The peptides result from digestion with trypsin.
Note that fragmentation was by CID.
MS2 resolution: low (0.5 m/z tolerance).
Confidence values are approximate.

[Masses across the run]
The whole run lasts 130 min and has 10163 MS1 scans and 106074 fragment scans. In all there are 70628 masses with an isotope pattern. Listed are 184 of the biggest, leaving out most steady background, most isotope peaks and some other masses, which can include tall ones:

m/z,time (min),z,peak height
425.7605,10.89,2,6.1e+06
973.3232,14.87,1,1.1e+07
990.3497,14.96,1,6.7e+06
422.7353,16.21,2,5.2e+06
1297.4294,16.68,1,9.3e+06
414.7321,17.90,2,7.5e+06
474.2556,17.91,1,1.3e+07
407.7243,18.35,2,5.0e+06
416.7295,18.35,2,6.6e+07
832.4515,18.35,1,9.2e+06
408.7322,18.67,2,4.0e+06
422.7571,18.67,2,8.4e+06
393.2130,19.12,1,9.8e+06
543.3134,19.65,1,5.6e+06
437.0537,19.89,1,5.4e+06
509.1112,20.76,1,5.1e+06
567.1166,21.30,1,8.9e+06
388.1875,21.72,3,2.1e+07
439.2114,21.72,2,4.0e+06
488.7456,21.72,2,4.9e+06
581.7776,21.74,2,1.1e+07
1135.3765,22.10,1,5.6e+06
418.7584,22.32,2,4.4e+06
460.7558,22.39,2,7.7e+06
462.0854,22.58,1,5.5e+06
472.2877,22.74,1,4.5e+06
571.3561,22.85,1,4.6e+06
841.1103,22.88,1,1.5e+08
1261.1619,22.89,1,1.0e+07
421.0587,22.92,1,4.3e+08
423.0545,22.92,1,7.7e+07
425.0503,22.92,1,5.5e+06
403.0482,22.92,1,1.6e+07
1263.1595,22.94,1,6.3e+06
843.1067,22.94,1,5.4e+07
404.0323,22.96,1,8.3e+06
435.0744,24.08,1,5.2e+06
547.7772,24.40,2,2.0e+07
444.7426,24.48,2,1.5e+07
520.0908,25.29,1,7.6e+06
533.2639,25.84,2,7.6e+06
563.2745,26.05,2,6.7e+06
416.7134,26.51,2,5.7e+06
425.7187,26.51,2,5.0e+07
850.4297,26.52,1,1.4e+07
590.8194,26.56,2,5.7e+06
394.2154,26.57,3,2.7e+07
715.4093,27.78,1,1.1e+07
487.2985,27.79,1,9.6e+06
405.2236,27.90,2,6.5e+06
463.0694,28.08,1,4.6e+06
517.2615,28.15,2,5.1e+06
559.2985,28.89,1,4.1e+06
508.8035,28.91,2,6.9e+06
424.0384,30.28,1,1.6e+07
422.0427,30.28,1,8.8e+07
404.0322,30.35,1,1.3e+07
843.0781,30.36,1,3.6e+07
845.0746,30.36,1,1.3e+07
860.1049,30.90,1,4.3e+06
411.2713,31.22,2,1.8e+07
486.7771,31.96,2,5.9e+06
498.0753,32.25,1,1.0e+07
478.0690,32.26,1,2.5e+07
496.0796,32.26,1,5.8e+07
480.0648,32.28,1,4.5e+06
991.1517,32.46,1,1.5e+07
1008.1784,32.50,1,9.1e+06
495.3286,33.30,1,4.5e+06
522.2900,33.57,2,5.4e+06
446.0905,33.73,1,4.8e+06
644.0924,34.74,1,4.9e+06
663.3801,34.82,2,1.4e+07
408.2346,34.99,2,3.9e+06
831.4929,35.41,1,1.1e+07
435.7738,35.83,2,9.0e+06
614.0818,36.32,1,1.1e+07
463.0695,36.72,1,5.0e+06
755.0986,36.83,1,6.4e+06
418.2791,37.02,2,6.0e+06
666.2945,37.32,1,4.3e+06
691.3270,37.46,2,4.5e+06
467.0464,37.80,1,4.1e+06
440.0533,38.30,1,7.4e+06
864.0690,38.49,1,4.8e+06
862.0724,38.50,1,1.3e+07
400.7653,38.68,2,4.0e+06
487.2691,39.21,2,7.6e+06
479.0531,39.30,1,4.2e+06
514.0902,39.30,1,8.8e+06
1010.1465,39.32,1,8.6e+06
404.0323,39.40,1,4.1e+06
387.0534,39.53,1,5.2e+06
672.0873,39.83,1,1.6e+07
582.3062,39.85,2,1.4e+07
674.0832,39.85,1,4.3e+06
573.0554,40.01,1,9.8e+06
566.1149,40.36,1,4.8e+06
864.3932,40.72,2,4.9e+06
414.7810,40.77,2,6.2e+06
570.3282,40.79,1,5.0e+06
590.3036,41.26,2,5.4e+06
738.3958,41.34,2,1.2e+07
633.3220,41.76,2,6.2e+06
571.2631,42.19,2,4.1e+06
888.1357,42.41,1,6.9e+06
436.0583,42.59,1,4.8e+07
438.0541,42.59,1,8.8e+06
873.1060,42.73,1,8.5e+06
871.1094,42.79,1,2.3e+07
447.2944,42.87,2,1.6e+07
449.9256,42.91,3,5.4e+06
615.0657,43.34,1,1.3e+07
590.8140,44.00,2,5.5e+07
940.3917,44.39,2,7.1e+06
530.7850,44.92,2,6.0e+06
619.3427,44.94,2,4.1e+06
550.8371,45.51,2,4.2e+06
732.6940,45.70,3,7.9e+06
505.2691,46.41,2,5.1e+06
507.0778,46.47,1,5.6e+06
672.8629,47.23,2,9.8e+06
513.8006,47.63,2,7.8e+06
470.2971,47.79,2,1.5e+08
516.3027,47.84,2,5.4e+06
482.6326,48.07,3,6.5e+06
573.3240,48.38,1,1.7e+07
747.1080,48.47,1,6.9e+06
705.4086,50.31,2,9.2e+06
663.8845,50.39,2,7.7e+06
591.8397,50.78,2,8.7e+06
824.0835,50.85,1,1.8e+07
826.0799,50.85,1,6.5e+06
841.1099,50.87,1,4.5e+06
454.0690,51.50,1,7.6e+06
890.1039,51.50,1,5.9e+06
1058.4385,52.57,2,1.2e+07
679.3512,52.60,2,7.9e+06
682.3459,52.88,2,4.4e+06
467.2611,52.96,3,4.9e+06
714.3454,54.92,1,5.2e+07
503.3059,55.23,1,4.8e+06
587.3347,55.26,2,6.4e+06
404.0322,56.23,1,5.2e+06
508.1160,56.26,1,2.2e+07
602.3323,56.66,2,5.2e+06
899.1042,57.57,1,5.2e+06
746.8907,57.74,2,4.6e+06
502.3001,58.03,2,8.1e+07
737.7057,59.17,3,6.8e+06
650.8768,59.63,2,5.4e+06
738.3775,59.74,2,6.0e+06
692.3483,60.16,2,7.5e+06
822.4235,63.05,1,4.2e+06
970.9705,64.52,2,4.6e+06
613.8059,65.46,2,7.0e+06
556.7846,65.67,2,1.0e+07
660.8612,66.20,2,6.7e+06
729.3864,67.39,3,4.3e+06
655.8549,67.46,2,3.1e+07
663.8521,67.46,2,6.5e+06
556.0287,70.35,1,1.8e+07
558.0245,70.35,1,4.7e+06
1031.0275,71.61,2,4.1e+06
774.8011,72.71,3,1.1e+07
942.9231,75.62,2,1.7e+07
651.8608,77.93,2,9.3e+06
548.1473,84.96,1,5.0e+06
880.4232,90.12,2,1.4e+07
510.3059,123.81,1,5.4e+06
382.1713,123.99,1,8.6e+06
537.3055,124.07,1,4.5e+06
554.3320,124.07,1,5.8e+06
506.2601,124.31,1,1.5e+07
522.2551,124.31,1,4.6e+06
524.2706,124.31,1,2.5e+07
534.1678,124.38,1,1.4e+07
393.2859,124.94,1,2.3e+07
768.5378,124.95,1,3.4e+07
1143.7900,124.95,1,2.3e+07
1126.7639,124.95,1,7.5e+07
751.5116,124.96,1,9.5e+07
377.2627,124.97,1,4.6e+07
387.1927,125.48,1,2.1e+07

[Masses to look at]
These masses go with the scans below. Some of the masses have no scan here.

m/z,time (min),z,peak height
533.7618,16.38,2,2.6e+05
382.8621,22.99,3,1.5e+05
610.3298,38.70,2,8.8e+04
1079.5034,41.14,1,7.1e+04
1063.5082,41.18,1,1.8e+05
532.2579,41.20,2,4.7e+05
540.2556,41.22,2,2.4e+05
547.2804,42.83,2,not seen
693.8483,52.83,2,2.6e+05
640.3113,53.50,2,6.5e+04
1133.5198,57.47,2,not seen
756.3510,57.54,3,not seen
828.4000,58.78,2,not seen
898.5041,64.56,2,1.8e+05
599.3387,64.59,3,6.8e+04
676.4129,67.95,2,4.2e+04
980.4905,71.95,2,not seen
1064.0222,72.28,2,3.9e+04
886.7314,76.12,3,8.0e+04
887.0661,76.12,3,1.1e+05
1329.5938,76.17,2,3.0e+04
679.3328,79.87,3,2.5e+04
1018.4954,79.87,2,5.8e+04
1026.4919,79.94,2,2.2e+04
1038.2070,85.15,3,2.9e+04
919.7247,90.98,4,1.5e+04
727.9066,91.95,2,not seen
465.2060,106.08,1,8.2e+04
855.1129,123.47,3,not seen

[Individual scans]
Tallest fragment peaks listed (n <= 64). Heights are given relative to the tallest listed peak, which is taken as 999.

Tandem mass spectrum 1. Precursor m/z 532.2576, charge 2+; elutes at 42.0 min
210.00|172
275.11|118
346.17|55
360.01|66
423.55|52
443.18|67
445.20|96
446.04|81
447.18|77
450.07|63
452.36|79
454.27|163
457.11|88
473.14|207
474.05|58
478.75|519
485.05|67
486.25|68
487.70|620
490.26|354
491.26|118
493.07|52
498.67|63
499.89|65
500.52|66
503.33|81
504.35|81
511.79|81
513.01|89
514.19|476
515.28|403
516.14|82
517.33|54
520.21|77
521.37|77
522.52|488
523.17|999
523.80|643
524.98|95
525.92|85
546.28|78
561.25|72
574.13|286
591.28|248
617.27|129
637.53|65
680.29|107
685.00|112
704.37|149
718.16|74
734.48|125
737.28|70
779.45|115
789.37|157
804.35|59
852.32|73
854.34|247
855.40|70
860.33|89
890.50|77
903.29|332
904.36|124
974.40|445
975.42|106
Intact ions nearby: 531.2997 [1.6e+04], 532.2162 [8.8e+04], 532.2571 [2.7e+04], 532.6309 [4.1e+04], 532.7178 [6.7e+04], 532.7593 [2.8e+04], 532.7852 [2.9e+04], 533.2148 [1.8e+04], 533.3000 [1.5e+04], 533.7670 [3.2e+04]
Peptide call: (+42.01)-MDASATVAAGK
Match probability: 0.99
Fragment matches:
| m/z | ion |
|---|---|
| 275.11 | y3 |
| 346.17 | y4 |
| 445.20 | y5 |
| 546.28 | y6 |
| 617.27 | y7 |
| 704.37 | y8 |
| 890.50 | y10 |
| 360.01 | b3 |
| 718.16 | b7 |
| 789.37 | b8 |
| 860.33 | b9 |
| 523.17 | prec-H2O^2 |

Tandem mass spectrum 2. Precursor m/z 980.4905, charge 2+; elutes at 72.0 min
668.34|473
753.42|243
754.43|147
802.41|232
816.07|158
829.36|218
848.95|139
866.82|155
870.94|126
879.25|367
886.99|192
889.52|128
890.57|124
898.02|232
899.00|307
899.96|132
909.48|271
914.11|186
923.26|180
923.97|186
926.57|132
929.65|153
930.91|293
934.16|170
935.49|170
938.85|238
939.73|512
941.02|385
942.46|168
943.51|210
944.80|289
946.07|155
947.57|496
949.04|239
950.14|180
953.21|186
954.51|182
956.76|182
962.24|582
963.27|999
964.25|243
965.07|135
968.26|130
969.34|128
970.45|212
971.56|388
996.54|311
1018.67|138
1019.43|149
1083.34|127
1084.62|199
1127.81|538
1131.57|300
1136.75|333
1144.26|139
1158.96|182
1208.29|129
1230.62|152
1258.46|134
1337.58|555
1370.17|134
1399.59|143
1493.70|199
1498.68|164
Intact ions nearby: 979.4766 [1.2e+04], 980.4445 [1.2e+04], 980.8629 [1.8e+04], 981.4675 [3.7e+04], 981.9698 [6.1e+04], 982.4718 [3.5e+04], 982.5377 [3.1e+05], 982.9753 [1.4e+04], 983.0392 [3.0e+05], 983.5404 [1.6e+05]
Peptide call: DPETGETVLESGALVLSDK
Match probability: 0.90
Fragment matches:
| m/z | ion |
|---|---|
| 802.41 | y8 |
| 889.52 | y9 |
| 1018.67 | y10 |
| 1131.57 | y11 |
| 1230.62 | y12 |
| 829.36 | b8 |
| 942.46 | b9 |
| 1399.59 | b14 |
| 1498.68 | b15 |
| 971.56 | prec-H2O^2 |

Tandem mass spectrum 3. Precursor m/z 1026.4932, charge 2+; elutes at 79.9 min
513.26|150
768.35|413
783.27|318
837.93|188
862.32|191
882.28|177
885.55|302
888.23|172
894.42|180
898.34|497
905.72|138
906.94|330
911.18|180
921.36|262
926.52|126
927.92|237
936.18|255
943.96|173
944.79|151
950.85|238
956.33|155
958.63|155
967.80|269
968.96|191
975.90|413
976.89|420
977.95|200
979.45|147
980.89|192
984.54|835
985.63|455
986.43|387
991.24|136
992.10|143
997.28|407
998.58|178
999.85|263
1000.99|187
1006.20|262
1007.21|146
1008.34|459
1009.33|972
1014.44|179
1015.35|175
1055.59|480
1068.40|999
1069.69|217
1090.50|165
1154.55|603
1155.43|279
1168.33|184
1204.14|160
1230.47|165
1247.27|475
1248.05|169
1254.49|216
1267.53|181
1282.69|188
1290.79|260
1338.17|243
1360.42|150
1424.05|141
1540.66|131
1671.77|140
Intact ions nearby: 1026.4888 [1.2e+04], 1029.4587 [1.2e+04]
Peptide call: (+42.01)-ATANLSSVVVAVDGSEESM(+15.99)K
Match probability: 0.90
Fragment matches:
| m/z | ion |
|---|---|
| 783.27 | y7 |
| 898.34 | y8 |
| 997.28 | y9 |
| 1068.40 | y10 |
| 513.26 | b5 |
| 885.55 | b9 |
| 984.54 | b10 |
| 1055.59 | b11 |
| 1154.55 | b12 |
| 1671.77 | b17 |
| 979.45 | y9-H2O |
| 768.35 | b8-H2O |
| 985.63 | b10 13C |
| 1155.43 | b12 13C |

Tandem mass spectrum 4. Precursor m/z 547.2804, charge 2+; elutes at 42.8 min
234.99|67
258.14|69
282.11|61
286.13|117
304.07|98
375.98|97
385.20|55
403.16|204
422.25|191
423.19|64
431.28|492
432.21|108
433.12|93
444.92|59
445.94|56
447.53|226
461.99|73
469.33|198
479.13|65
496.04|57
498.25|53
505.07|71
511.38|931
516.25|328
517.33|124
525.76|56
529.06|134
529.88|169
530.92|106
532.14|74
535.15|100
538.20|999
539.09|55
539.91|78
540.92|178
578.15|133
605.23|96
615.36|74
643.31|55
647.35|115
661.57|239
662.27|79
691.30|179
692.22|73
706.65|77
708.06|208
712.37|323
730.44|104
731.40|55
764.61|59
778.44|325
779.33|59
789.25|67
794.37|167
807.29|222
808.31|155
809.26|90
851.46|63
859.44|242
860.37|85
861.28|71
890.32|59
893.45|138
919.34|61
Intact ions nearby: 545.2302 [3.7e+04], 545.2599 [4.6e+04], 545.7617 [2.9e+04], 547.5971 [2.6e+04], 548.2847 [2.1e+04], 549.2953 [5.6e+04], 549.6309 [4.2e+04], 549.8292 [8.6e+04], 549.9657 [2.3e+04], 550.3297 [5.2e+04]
Peptide call: AYEDVLVER
Match probability: 0.99
Fragment matches:
| m/z | ion |
|---|---|
| 304.07 | y2 |
| 403.16 | y3 |
| 516.25 | y4 |
| 615.36 | y5 |
| 730.44 | y6 |
| 859.44 | y7 |
| 234.99 | b2 |
| 479.13 | b4 |
| 578.15 | b5 |
| 691.30 | b6 |
| 919.34 | b8 |
| 286.13 | y2-H2O |
| 385.20 | y3-H2O |
| 498.25 | y4-H2O |
| 538.20 | prec-H2O^2 |
| 517.33 | y4 13C |
| 692.22 | b6 13C |
| 731.40 | y6 13C |
| 860.37 | y7 13C |

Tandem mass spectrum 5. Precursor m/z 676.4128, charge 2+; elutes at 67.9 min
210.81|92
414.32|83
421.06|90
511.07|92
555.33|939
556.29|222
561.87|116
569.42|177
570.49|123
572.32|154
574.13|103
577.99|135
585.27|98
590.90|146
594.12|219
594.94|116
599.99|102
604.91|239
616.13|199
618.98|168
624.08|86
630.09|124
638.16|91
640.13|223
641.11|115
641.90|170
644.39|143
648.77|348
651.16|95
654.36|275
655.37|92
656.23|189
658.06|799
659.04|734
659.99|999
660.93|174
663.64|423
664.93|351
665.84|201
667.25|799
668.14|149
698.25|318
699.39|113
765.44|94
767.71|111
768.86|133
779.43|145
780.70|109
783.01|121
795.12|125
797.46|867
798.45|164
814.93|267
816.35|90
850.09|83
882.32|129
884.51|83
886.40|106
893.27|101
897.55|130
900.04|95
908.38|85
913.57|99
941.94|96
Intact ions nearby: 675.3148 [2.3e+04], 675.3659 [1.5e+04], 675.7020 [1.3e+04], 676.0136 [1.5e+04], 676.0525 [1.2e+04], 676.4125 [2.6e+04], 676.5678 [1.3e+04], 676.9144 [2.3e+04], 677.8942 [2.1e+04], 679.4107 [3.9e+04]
Peptide call: SGVVLELVPPLTK
Match probability: 0.90
Fragment matches:
| m/z | ion |
|---|---|
| 555.33 | y5 |
| 654.36 | y6 |
| 585.27 | b6 |
| 698.25 | b7 |
| 797.46 | b8 |
| 779.43 | b8-H2O |
| 667.25 | prec-H2O^2 |
| 556.29 | y5 13C |
| 655.37 | y6 13C |
| 699.39 | b7 13C |
| 798.45 | b8 13C |

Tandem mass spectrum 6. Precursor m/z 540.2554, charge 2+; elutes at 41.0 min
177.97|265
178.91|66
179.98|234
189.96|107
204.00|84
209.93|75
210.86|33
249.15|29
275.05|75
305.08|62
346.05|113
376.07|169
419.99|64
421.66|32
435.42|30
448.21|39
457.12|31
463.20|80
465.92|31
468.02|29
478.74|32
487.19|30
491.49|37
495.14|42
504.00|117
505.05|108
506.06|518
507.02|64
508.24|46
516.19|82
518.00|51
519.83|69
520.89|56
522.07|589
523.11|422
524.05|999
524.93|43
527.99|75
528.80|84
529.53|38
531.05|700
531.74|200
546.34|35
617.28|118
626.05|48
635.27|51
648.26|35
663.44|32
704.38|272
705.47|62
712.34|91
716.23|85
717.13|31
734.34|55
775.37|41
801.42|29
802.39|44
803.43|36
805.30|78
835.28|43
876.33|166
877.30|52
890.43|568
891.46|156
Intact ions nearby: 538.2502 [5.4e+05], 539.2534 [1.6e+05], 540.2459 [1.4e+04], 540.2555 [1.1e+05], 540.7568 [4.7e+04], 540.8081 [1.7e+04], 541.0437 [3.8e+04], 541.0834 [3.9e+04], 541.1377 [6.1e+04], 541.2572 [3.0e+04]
Relative to scan 1, this peptide measures about 16.00 Da heavier. Recurring here: that scan's y3, y4, y6, y7, y8 and y10. Shifted by that mass: scan 1's b3 to 376.07, b7 to 734.34, b8 to 805.30, b9 to 876.33.
Peptide call: (+42.01)-M(+15.99)DASATVAAGK
Match probability: 0.99
Fragment matches:
| m/z | ion |
|---|---|
| 204.00 | y2 |
| 275.05 | y3 |
| 346.05 | y4 |
| 546.34 | y6 |
| 617.28 | y7 |
| 704.38 | y8 |
| 775.37 | y9 |
| 890.43 | y10 |
| 189.96 | b1 |
| 305.08 | b2 |
| 376.07 | b3 |
| 463.20 | b4 |
| 635.27 | b6 |
| 734.34 | b7 |
| 805.30 | b8 |
| 876.33 | b9 |
| 516.19 | b5-H2O |
| 716.23 | b7-H2O |
| 531.05 | prec-H2O^2 |
| 705.47 | y8 13C |
| 717.13 | b7-H2O 13C |
| 877.30 | b9 13C |
| 891.46 | y10 13C |

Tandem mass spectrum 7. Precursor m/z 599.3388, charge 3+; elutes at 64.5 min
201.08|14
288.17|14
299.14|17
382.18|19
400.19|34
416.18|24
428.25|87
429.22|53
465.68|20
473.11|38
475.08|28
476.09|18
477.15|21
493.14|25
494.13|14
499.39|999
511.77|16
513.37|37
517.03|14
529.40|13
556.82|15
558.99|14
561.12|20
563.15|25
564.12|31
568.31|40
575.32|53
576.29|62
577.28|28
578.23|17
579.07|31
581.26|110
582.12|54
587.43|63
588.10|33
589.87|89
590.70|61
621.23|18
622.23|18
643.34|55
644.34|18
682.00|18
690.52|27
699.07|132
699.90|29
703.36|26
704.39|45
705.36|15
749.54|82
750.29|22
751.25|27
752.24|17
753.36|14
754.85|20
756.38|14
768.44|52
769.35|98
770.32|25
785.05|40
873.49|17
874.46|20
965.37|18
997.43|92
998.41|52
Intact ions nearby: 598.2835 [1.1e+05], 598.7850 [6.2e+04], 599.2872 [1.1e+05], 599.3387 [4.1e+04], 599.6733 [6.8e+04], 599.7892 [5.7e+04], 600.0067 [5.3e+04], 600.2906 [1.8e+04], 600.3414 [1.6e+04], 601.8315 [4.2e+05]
Peptide call: GGLATPVGGGVSSLNLQLR
Match probability: 0.90
Fragment matches:
| m/z | ion |
|---|---|
| 416.18 | y3 |
| 643.34 | y5 |
| 699.07 | y14^2 |
| 749.54 | y15^2 |
| 785.05 | y16^2 |
| 400.19 | b5 |
| 644.34 | y5 13C |

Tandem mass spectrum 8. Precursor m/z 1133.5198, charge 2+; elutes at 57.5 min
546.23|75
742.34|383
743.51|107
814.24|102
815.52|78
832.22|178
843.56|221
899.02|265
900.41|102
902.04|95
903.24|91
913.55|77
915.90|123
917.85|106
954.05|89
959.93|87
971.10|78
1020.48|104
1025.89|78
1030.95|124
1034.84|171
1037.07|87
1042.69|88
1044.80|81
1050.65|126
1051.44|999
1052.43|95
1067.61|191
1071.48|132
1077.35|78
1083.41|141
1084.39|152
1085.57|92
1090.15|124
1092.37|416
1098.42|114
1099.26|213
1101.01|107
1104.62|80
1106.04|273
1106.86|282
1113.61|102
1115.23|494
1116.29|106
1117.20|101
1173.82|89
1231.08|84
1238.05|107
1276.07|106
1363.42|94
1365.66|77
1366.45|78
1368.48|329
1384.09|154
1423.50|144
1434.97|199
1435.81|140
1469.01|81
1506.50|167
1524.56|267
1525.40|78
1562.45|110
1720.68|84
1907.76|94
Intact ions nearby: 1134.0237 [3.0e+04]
Peptide call: SDEAAETQAEDEFTPVSVVNK
Match probability: 0.90
Fragment matches:
| m/z | ion |
|---|---|
| 546.23 | y5 |
| 742.34 | y7 |
| 843.56 | y8 |
| 1363.42 | y12 |
| 1090.15 | y20^2 |
| 832.22 | b8 |
| 1423.50 | b13 |
| 1524.56 | b14 |
| 1720.68 | b16 |
| 814.24 | b8-H2O |
| 815.52 | b8-NH3 |
| 1506.50 | b14-H2O |
| 743.51 | y7 13C |
| 1525.40 | b14 13C |

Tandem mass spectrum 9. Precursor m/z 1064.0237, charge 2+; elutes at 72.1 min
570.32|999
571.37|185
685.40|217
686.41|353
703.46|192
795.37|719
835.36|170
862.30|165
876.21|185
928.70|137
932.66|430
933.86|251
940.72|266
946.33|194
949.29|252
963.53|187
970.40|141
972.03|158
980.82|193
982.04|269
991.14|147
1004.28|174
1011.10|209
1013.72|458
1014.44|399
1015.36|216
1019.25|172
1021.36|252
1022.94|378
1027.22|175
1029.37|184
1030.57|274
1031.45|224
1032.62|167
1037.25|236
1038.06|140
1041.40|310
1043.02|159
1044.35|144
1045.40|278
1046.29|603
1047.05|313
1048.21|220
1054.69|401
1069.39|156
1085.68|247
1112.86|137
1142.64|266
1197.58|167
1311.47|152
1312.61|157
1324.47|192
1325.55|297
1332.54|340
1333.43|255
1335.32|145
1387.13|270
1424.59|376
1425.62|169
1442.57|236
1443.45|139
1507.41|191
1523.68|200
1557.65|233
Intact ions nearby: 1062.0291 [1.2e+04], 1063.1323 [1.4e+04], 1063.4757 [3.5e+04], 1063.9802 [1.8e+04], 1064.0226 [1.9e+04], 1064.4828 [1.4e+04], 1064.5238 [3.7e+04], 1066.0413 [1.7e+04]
Peptide call: ETPLYVINEGSEPQFFTR
Match probability: 0.90
Fragment matches:
| m/z | ion |
|---|---|
| 570.32 | y4 |
| 795.37 | y6 |
| 1197.58 | y10 |
| 1311.47 | y11 |
| 1424.59 | y12 |
| 1523.68 | y13 |
| 703.46 | b6 |
| 1332.54 | b12 |
| 1557.65 | b14 |
| 685.40 | b6-H2O |
| 1041.40 | b9-H2O |
| 1054.69 | prec-H2O^2 |
| 571.37 | y4 13C |
| 1312.61 | y11 13C |
| 1333.43 | b12 13C |
| 1425.62 | y12 13C |

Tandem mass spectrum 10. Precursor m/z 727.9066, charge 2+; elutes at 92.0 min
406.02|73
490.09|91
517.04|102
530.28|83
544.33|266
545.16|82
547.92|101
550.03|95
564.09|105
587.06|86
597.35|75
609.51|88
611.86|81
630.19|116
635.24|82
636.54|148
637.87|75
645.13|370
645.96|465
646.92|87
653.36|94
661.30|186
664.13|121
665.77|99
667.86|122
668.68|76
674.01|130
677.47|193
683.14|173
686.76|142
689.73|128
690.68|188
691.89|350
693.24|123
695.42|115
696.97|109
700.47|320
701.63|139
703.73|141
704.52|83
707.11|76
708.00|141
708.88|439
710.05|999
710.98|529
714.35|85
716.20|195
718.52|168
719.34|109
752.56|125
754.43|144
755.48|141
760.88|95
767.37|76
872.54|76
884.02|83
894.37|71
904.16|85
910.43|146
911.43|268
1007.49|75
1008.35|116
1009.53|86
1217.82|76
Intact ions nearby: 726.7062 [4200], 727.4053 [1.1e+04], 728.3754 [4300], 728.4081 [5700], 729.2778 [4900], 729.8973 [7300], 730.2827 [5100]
Peptide call: SGLTNNLPLPPLAF via the M+1 peak
Match probability: 0.60
Fragment matches:
| m/z | ion |
|---|---|
| 544.33 | y5 |
| 754.43 | y7 |
| 700.47 | b7 |
| 910.43 | b9 |
| 1007.49 | b10 |
| 1217.82 | b12 |
| 718.52 | prec-H2O^2 |
| 545.16 | y5 13C |
| 701.63 | b7 13C |

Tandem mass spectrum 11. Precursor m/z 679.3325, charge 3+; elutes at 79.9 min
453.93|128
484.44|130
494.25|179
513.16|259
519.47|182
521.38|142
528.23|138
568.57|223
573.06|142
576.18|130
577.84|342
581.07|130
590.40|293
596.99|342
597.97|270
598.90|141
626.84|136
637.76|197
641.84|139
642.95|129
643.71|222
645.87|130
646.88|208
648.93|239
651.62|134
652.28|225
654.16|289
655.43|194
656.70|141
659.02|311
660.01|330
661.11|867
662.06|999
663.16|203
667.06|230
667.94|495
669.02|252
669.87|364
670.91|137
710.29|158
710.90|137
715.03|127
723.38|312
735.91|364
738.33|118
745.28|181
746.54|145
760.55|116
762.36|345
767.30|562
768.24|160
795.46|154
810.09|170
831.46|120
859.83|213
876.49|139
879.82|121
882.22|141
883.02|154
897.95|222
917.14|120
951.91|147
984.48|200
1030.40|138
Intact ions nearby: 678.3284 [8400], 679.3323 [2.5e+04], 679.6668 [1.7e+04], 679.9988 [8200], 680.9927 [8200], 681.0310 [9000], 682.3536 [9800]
Compared with scan 3, the neutral mass is about 16.00 Da lighter. Recurring here: that scan's b5 and b10. Shifted by that mass: scan 3's y7 to 767.30, y8 to 882.22.
Peptide call: (+42.01)-ATANLSSVVVAVDGSEESMK
Match probability: 0.90
Fragment matches:
| m/z | ion |
|---|---|
| 494.25 | y4 |
| 710.29 | y6 |
| 767.30 | y7 |
| 882.22 | y8 |
| 576.18 | y11^2 |
| 762.36 | y15^2 |
| 513.16 | b5 |
| 984.48 | b10 |
| 577.84 | b12^2 |
| 768.24 | y7 13C |

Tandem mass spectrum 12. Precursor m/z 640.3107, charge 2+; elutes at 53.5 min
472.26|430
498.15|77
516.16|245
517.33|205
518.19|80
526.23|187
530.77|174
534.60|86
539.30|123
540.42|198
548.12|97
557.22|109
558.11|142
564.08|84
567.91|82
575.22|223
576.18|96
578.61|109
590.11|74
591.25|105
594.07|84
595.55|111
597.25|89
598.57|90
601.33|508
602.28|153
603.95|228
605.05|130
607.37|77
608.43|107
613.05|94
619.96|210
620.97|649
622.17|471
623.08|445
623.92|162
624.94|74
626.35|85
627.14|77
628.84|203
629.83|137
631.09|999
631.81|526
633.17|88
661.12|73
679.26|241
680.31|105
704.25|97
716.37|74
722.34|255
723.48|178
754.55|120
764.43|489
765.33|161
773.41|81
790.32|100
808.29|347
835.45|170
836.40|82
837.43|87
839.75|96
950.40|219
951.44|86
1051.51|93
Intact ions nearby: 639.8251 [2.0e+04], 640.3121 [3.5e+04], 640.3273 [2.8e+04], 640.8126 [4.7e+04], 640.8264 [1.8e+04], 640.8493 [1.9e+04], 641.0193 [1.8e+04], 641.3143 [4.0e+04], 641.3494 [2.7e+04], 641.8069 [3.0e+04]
Peptide call: DLTDAYEPLSR
Match probability: 0.99
Fragment matches:
| m/z | ion |
|---|---|
| 472.26 | y4 |
| 601.33 | y5 |
| 764.43 | y6 |
| 835.45 | y7 |
| 950.40 | y8 |
| 1051.51 | y9 |
| 526.23 | y9^2 |
| 516.16 | b5 |
| 679.26 | b6 |
| 808.29 | b7 |
| 498.15 | b5-H2O |
| 661.12 | b6-H2O |
| 790.32 | b7-H2O |
| 631.09 | prec-H2O^2 |
| 602.28 | y5 13C |
| 680.31 | b6 13C |
| 765.33 | y6 13C |
| 836.40 | y7 13C |
| 951.44 | y8 13C |

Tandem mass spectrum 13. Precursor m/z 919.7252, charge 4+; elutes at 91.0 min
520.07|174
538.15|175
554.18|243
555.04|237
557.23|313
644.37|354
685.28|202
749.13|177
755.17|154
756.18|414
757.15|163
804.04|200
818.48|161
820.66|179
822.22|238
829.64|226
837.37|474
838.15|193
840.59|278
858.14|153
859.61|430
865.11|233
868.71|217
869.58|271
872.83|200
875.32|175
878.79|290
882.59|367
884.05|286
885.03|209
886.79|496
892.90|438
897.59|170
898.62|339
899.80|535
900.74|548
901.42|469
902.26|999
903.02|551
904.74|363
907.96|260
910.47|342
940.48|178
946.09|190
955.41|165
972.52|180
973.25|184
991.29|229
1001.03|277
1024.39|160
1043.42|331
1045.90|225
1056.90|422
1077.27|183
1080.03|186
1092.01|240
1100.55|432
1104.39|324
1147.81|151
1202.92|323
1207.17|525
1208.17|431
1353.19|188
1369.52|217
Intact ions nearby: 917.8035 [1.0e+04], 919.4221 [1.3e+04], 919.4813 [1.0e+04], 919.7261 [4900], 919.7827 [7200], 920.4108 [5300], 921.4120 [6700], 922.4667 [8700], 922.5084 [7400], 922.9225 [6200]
Peptide call: AFNLIDGAVAANNPTLLAMNQVAEHMVLAGQQPAGK via the M+1 peak
Match probability: 0.75
Alternative assignments: AFNLIDGAVAANNPTLLAMN(+0.98)QVAEHMVLAGQQPAGK 0.05
The extra dalton could be deamidation or an isotope peak.
Fragment matches for the first candidate:
| m/z | ion |
|---|---|
| 685.28 | y7 |
| 756.18 | y8 |
| 869.58 | y9 |
| 1202.92 | y23^2 |
| 1077.27 | y32^3 |
| 901.42 | b9 |
| 972.52 | b10 |
| 1043.42 | b11 |
| 884.05 | b18^2 |
| 940.48 | b19-H2O^2 |
| 955.41 | b10-NH3 or y18^2 |
| 757.15 | y8 13C |

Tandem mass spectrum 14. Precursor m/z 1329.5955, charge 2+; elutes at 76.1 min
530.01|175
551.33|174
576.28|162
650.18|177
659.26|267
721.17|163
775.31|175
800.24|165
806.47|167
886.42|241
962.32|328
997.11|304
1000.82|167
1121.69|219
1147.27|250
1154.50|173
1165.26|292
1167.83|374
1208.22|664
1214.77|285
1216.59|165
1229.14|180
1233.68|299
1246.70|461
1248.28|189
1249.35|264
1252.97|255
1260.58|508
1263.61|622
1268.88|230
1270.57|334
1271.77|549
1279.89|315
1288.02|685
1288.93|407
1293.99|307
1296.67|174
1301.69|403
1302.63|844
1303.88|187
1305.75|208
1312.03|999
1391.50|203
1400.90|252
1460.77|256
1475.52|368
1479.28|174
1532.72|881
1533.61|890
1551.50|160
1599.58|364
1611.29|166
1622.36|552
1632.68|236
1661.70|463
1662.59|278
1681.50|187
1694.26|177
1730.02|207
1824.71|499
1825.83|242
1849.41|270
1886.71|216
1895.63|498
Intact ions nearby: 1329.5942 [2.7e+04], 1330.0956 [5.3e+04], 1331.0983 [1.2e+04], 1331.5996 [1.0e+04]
Peptide call: LEEDYIAYEGPDFNDLDENLQR
Match probability: 0.90
Fragment matches:
| m/z | ion |
|---|---|
| 530.01 | y4 |
| 659.26 | y5 |
| 1263.61 | y10 |
| 1475.52 | y12 |
| 1532.72 | y13 |
| 1661.70 | y14 |
| 1824.71 | y15 |
| 1895.63 | y16 |
| 650.18 | b5 |
| 1165.26 | b10-H2O |
| 1533.61 | y13 13C |
| 1662.59 | y14 13C |
| 1825.83 | y15 13C |

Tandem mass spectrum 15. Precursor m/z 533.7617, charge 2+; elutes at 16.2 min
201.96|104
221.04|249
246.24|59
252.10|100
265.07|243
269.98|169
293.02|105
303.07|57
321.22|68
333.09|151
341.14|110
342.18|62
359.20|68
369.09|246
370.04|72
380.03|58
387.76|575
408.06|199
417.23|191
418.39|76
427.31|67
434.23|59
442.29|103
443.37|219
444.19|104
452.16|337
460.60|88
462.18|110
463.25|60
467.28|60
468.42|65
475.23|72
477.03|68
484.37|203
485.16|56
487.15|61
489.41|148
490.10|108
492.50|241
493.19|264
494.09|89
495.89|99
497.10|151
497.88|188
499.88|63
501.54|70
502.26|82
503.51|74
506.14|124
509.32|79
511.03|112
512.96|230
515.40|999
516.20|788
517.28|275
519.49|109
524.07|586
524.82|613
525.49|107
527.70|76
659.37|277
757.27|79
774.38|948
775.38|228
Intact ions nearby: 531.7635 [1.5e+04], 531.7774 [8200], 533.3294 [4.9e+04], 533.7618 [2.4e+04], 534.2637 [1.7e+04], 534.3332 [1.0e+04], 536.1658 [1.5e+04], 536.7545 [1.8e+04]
Peptide call: YEDEINKR
Match probability: 0.65
Fragment matches:
| m/z | ion |
|---|---|
| 303.07 | y2 |
| 417.23 | y3 |
| 659.37 | y5 |
| 774.38 | y6 |
| 387.76 | y6^2 |
| 452.16 | y7^2 |
| 293.02 | b2 |
| 408.06 | b3 |
| 757.27 | y6-NH3 |
| 265.07 | a2 |
| 380.03 | a3 |
| 524.82 | prec-H2O^2 |
| 418.39 | y3 13C |
| 775.38 | y6 13C |

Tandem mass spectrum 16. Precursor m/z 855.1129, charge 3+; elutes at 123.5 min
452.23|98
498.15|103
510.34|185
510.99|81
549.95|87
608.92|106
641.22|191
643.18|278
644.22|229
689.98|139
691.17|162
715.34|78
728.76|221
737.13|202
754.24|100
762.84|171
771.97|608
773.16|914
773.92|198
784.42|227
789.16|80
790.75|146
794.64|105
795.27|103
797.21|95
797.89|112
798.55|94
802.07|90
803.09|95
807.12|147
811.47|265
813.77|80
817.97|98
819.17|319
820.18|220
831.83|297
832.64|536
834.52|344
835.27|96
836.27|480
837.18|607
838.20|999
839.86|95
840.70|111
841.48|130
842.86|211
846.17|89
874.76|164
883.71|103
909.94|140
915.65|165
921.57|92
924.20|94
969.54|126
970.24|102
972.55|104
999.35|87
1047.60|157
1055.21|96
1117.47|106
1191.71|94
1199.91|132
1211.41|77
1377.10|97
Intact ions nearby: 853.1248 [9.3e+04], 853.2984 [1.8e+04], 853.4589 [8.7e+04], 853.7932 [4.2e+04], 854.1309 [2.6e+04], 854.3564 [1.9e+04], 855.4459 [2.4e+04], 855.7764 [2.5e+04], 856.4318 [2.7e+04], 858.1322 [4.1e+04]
Peptide call: AALAEFISTLIFVFAGQGSGMAFSK
Match probability: 0.90
Fragment matches:
| m/z | ion |
|---|---|
| 452.23 | y4 |
| 784.42 | y8 |
| 969.54 | y10 |
| 1211.41 | y23^2 |
| 797.89 | b15^2 |
| 789.16 | b15-H2O^2 |

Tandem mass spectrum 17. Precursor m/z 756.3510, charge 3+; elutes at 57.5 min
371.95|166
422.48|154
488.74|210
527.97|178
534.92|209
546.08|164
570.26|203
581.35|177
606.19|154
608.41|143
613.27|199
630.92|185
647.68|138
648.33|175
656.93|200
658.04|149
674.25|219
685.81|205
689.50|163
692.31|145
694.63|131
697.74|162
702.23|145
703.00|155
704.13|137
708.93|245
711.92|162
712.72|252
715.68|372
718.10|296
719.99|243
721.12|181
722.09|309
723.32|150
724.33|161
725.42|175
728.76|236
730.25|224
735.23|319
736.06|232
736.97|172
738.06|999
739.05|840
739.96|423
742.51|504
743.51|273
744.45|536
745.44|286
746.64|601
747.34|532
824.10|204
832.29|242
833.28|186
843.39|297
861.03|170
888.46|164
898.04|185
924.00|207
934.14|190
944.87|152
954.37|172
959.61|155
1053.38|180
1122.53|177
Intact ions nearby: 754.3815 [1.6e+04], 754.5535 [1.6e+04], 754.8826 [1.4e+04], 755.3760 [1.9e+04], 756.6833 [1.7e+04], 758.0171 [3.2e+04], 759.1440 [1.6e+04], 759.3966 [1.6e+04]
Peptide call: SDEAAETQAEDEFTPVSVVNK via the M+1 peak
Match probability: 0.35
Fragment matches:
| m/z | ion |
|---|---|
| 742.51 | y7 |
| 843.39 | y8 |
| 718.10 | y13^2 |
| 861.03 | b16^2 |
| 725.42 | y7-NH3 |
| 832.29 | b8 or y15^2 |
| 743.51 | y7 13C |

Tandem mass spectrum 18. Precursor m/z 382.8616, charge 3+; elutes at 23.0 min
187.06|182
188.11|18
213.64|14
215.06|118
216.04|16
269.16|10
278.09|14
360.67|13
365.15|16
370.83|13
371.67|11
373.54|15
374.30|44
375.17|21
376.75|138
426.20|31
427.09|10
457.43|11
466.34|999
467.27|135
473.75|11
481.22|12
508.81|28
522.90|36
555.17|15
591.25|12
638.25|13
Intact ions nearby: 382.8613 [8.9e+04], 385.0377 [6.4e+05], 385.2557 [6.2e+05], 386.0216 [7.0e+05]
Peptide call: TLYNVEGGHR via the M+1 peak
Match probability: 0.75
Fragment matches:
| m/z | ion |
|---|---|
| 426.20 | y4 |
| 466.34 | y8^2 |
| 522.90 | y9^2 |
| 215.06 | b2 |
| 187.06 | a2 |
| 376.75 | prec-H2O^3 |
| 427.09 | y4 13C |

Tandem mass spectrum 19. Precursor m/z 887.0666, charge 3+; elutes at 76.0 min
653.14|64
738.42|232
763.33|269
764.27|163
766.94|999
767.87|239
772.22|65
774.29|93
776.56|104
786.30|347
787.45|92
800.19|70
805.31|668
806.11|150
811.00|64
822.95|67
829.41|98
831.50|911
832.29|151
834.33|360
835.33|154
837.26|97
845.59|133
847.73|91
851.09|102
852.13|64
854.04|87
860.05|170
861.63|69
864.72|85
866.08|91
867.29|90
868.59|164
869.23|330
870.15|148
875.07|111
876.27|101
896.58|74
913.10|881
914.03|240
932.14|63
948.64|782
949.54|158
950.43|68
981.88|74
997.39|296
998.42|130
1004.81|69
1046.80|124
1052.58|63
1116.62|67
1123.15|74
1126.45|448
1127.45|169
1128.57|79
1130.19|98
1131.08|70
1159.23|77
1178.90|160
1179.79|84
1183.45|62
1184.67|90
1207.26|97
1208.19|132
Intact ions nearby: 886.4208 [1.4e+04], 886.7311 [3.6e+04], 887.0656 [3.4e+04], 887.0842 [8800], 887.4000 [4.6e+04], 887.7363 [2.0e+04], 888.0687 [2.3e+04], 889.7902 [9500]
Peptide call: LEEDYIAYEGPDFNDLDENLQR via the M+1 peak
Match probability: 0.90
Fragment matches:
| m/z | ion |
|---|---|
| 774.29 | y6 |
| 1116.62 | y9 |
| 738.42 | y12^2 |
| 766.94 | y13^2 |
| 831.50 | y14^2 |
| 913.10 | y15^2 |
| 948.64 | y16^2 |
| 763.33 | b6 |
| 834.33 | b7 |
| 997.39 | b8 |
| 1126.45 | b9 |
| 1183.45 | b10 |
| 764.27 | b6 13C |
| 835.33 | b7 13C |
| 998.42 | b8 13C |
| 1127.45 | b9 13C |

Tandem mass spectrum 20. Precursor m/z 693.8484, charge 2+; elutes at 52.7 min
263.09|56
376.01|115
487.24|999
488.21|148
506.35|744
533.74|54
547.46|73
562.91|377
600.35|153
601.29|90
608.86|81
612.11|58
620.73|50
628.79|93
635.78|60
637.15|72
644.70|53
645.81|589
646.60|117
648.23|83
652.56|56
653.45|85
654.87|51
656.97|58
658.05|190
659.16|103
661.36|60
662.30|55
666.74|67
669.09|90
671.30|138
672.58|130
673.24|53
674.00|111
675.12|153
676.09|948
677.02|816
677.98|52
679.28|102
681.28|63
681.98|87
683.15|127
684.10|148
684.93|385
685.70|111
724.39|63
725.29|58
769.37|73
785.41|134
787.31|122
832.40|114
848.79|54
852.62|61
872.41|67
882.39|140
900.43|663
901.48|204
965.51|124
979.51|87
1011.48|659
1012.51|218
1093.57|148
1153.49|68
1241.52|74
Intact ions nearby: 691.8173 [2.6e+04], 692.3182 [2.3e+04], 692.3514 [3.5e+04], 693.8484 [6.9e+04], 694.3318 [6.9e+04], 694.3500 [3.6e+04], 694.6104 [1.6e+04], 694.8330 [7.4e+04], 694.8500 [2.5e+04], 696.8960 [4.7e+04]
Peptide call: FDLPEGGAIPNEK
Match probability: 0.99
Fragment matches:
| m/z | ion |
|---|---|
| 487.24 | y4 |
| 600.35 | y5 |
| 671.30 | y6 |
| 785.41 | y8 |
| 1011.48 | y10 |
| 506.35 | y10^2 |
| 562.91 | y11^2 |
| 263.09 | b2 |
| 787.31 | b8 |
| 900.43 | b9 |
| 769.37 | b8-H2O |
| 882.39 | b9-H2O |
| 979.51 | b10-H2O |
| 1093.57 | b11-H2O |
| 872.41 | a9 |
| 684.93 | prec-H2O^2 |
| 488.21 | y4 13C |
| 901.48 | b9 13C |
| 1012.51 | y10 13C |

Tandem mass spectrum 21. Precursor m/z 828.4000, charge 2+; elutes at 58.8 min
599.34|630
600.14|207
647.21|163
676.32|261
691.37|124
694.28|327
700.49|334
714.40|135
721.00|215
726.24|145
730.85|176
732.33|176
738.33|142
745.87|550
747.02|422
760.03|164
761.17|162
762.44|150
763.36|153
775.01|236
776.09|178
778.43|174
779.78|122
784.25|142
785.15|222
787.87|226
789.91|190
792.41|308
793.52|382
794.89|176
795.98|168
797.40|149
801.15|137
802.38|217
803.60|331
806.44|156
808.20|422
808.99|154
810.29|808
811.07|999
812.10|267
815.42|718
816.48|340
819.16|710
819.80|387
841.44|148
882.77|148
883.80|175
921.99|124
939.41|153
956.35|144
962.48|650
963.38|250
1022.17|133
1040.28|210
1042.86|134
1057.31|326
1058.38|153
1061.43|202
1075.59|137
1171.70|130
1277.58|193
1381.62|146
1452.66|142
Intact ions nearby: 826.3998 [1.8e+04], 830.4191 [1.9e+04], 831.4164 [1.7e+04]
Peptide call: NTYSDLFDTPVQAGK
Match probability: 0.99
Fragment matches:
| m/z | ion |
|---|---|
| 599.34 | y6 |
| 700.49 | y7 |
| 815.42 | y8 |
| 962.48 | y9 |
| 1075.59 | y10 |
| 1277.58 | y12 |
| 721.00 | y13^2 |
| 694.28 | b6 |
| 841.44 | b7 |
| 956.35 | b8 |
| 1057.31 | b9 |
| 1381.62 | b12 |
| 1452.66 | b13 |
| 797.40 | y8-H2O |
| 676.32 | b6-H2O |
| 939.41 | b8-NH3 |
| 819.16 | prec-H2O^2 |
| 600.14 | y6 13C |
| 816.48 | y8 13C |
| 963.38 | y9 13C |
| 1058.38 | b9 13C |

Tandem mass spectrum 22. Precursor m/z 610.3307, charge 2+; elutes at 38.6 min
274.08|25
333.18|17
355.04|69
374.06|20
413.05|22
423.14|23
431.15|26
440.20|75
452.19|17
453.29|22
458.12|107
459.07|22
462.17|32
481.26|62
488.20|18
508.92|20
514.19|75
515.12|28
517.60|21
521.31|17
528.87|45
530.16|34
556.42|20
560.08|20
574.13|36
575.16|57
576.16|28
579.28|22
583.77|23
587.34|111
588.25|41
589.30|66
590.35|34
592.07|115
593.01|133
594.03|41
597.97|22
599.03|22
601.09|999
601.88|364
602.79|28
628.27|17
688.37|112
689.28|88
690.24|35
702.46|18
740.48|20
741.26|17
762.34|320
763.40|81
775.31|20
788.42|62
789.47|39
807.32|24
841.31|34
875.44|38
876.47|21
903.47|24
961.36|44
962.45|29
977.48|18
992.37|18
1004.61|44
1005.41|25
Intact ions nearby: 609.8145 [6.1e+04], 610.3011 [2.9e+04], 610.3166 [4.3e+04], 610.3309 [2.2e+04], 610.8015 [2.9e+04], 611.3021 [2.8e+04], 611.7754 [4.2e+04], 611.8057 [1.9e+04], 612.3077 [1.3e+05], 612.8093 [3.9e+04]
Peptide call: TNTNTLIESVK
Match probability: 0.99
Fragment matches:
| m/z | ion |
|---|---|
| 333.18 | y3 |
| 462.17 | y4 |
| 688.37 | y6 |
| 903.47 | y8 |
| 1004.61 | y9 |
| 431.15 | b4 |
| 413.05 | b4-H2O |
| 514.19 | b5-H2O |
| 601.09 | prec-H2O^2 |

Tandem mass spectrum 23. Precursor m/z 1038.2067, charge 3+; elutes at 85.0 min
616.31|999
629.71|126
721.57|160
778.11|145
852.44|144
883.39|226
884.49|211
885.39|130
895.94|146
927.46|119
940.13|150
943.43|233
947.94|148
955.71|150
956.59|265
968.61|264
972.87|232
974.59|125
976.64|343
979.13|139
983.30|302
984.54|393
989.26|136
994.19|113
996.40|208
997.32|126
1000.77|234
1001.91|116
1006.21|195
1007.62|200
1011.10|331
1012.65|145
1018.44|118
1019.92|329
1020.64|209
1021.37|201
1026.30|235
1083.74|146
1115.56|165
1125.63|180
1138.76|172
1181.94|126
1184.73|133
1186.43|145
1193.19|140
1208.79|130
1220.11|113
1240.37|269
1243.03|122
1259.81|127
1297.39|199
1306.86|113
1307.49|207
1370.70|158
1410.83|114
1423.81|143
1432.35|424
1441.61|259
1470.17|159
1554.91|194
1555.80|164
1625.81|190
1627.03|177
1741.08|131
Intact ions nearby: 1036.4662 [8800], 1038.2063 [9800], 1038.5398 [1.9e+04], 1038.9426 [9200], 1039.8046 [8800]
Peptide call: IPSNLGDSPVNYLALANNQFTGPIPSSIGR
Match probability: 0.90
Fragment matches:
| m/z | ion |
|---|---|
| 616.31 | y6 |
| 883.39 | y9 |
| 984.54 | y10 |
| 1259.81 | y12 |
| 1208.79 | y23^2 |
| 1370.70 | b13 |
| 1441.61 | b14 |
| 1554.91 | b15 |
| 778.11 | b15^2 |
| 1625.81 | b16 |
| 927.46 | b18^2 |
| 1115.56 | b21^2 |
| 1432.35 | b28-H2O^2 |
| 1555.80 | b15 13C |

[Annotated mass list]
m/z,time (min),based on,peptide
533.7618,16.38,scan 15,YEDEINKR (uncertain)
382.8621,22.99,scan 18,TLYNVEGGHR via the M+1 peak (uncertain)
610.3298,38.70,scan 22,TNTNTLIESVK
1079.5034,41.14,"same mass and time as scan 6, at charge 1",(+42.01)-M(+15.99)DASATVAAGK
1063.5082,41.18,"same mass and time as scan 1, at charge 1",(+42.01)-MDASATVAAGK
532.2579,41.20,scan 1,(+42.01)-MDASATVAAGK
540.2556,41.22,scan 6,(+42.01)-M(+15.99)DASATVAAGK
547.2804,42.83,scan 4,AYEDVLVER
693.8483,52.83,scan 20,FDLPEGGAIPNEK
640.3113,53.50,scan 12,DLTDAYEPLSR
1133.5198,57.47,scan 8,SDEAAETQAEDEFTPVSVVNK
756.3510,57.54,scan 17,SDEAAETQAEDEFTPVSVVNK via the M+1 peak (only a guess)
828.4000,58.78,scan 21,NTYSDLFDTPVQAGK
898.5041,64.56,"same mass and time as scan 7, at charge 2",GGLATPVGGGVSSLNLQLR
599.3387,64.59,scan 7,GGLATPVGGGVSSLNLQLR
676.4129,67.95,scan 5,SGVVLELVPPLTK
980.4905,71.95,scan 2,DPETGETVLESGALVLSDK
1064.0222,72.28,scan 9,ETPLYVINEGSEPQFFTR
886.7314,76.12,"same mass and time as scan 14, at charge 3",LEEDYIAYEGPDFNDLDENLQR
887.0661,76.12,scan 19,LEEDYIAYEGPDFNDLDENLQR via the M+1 peak
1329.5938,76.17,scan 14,LEEDYIAYEGPDFNDLDENLQR
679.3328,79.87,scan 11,(+42.01)-ATANLSSVVVAVDGSEESMK
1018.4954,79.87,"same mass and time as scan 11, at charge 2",(+42.01)-ATANLSSVVVAVDGSEESMK
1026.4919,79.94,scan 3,(+42.01)-ATANLSSVVVAVDGSEESM(+15.99)K
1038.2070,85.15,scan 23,IPSNLGDSPVNYLALANNQFTGPIPSSIGR
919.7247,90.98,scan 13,AFNLIDGAVAANNPTLLAMNQVAEHMVLAGQQPAGK via the M+1 peak (uncertain)
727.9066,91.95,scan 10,SGLTNNLPLPPLAF via the M+1 peak (uncertain)
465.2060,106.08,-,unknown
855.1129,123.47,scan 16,AALAEFISTLIFVFAGQGSGMAFSK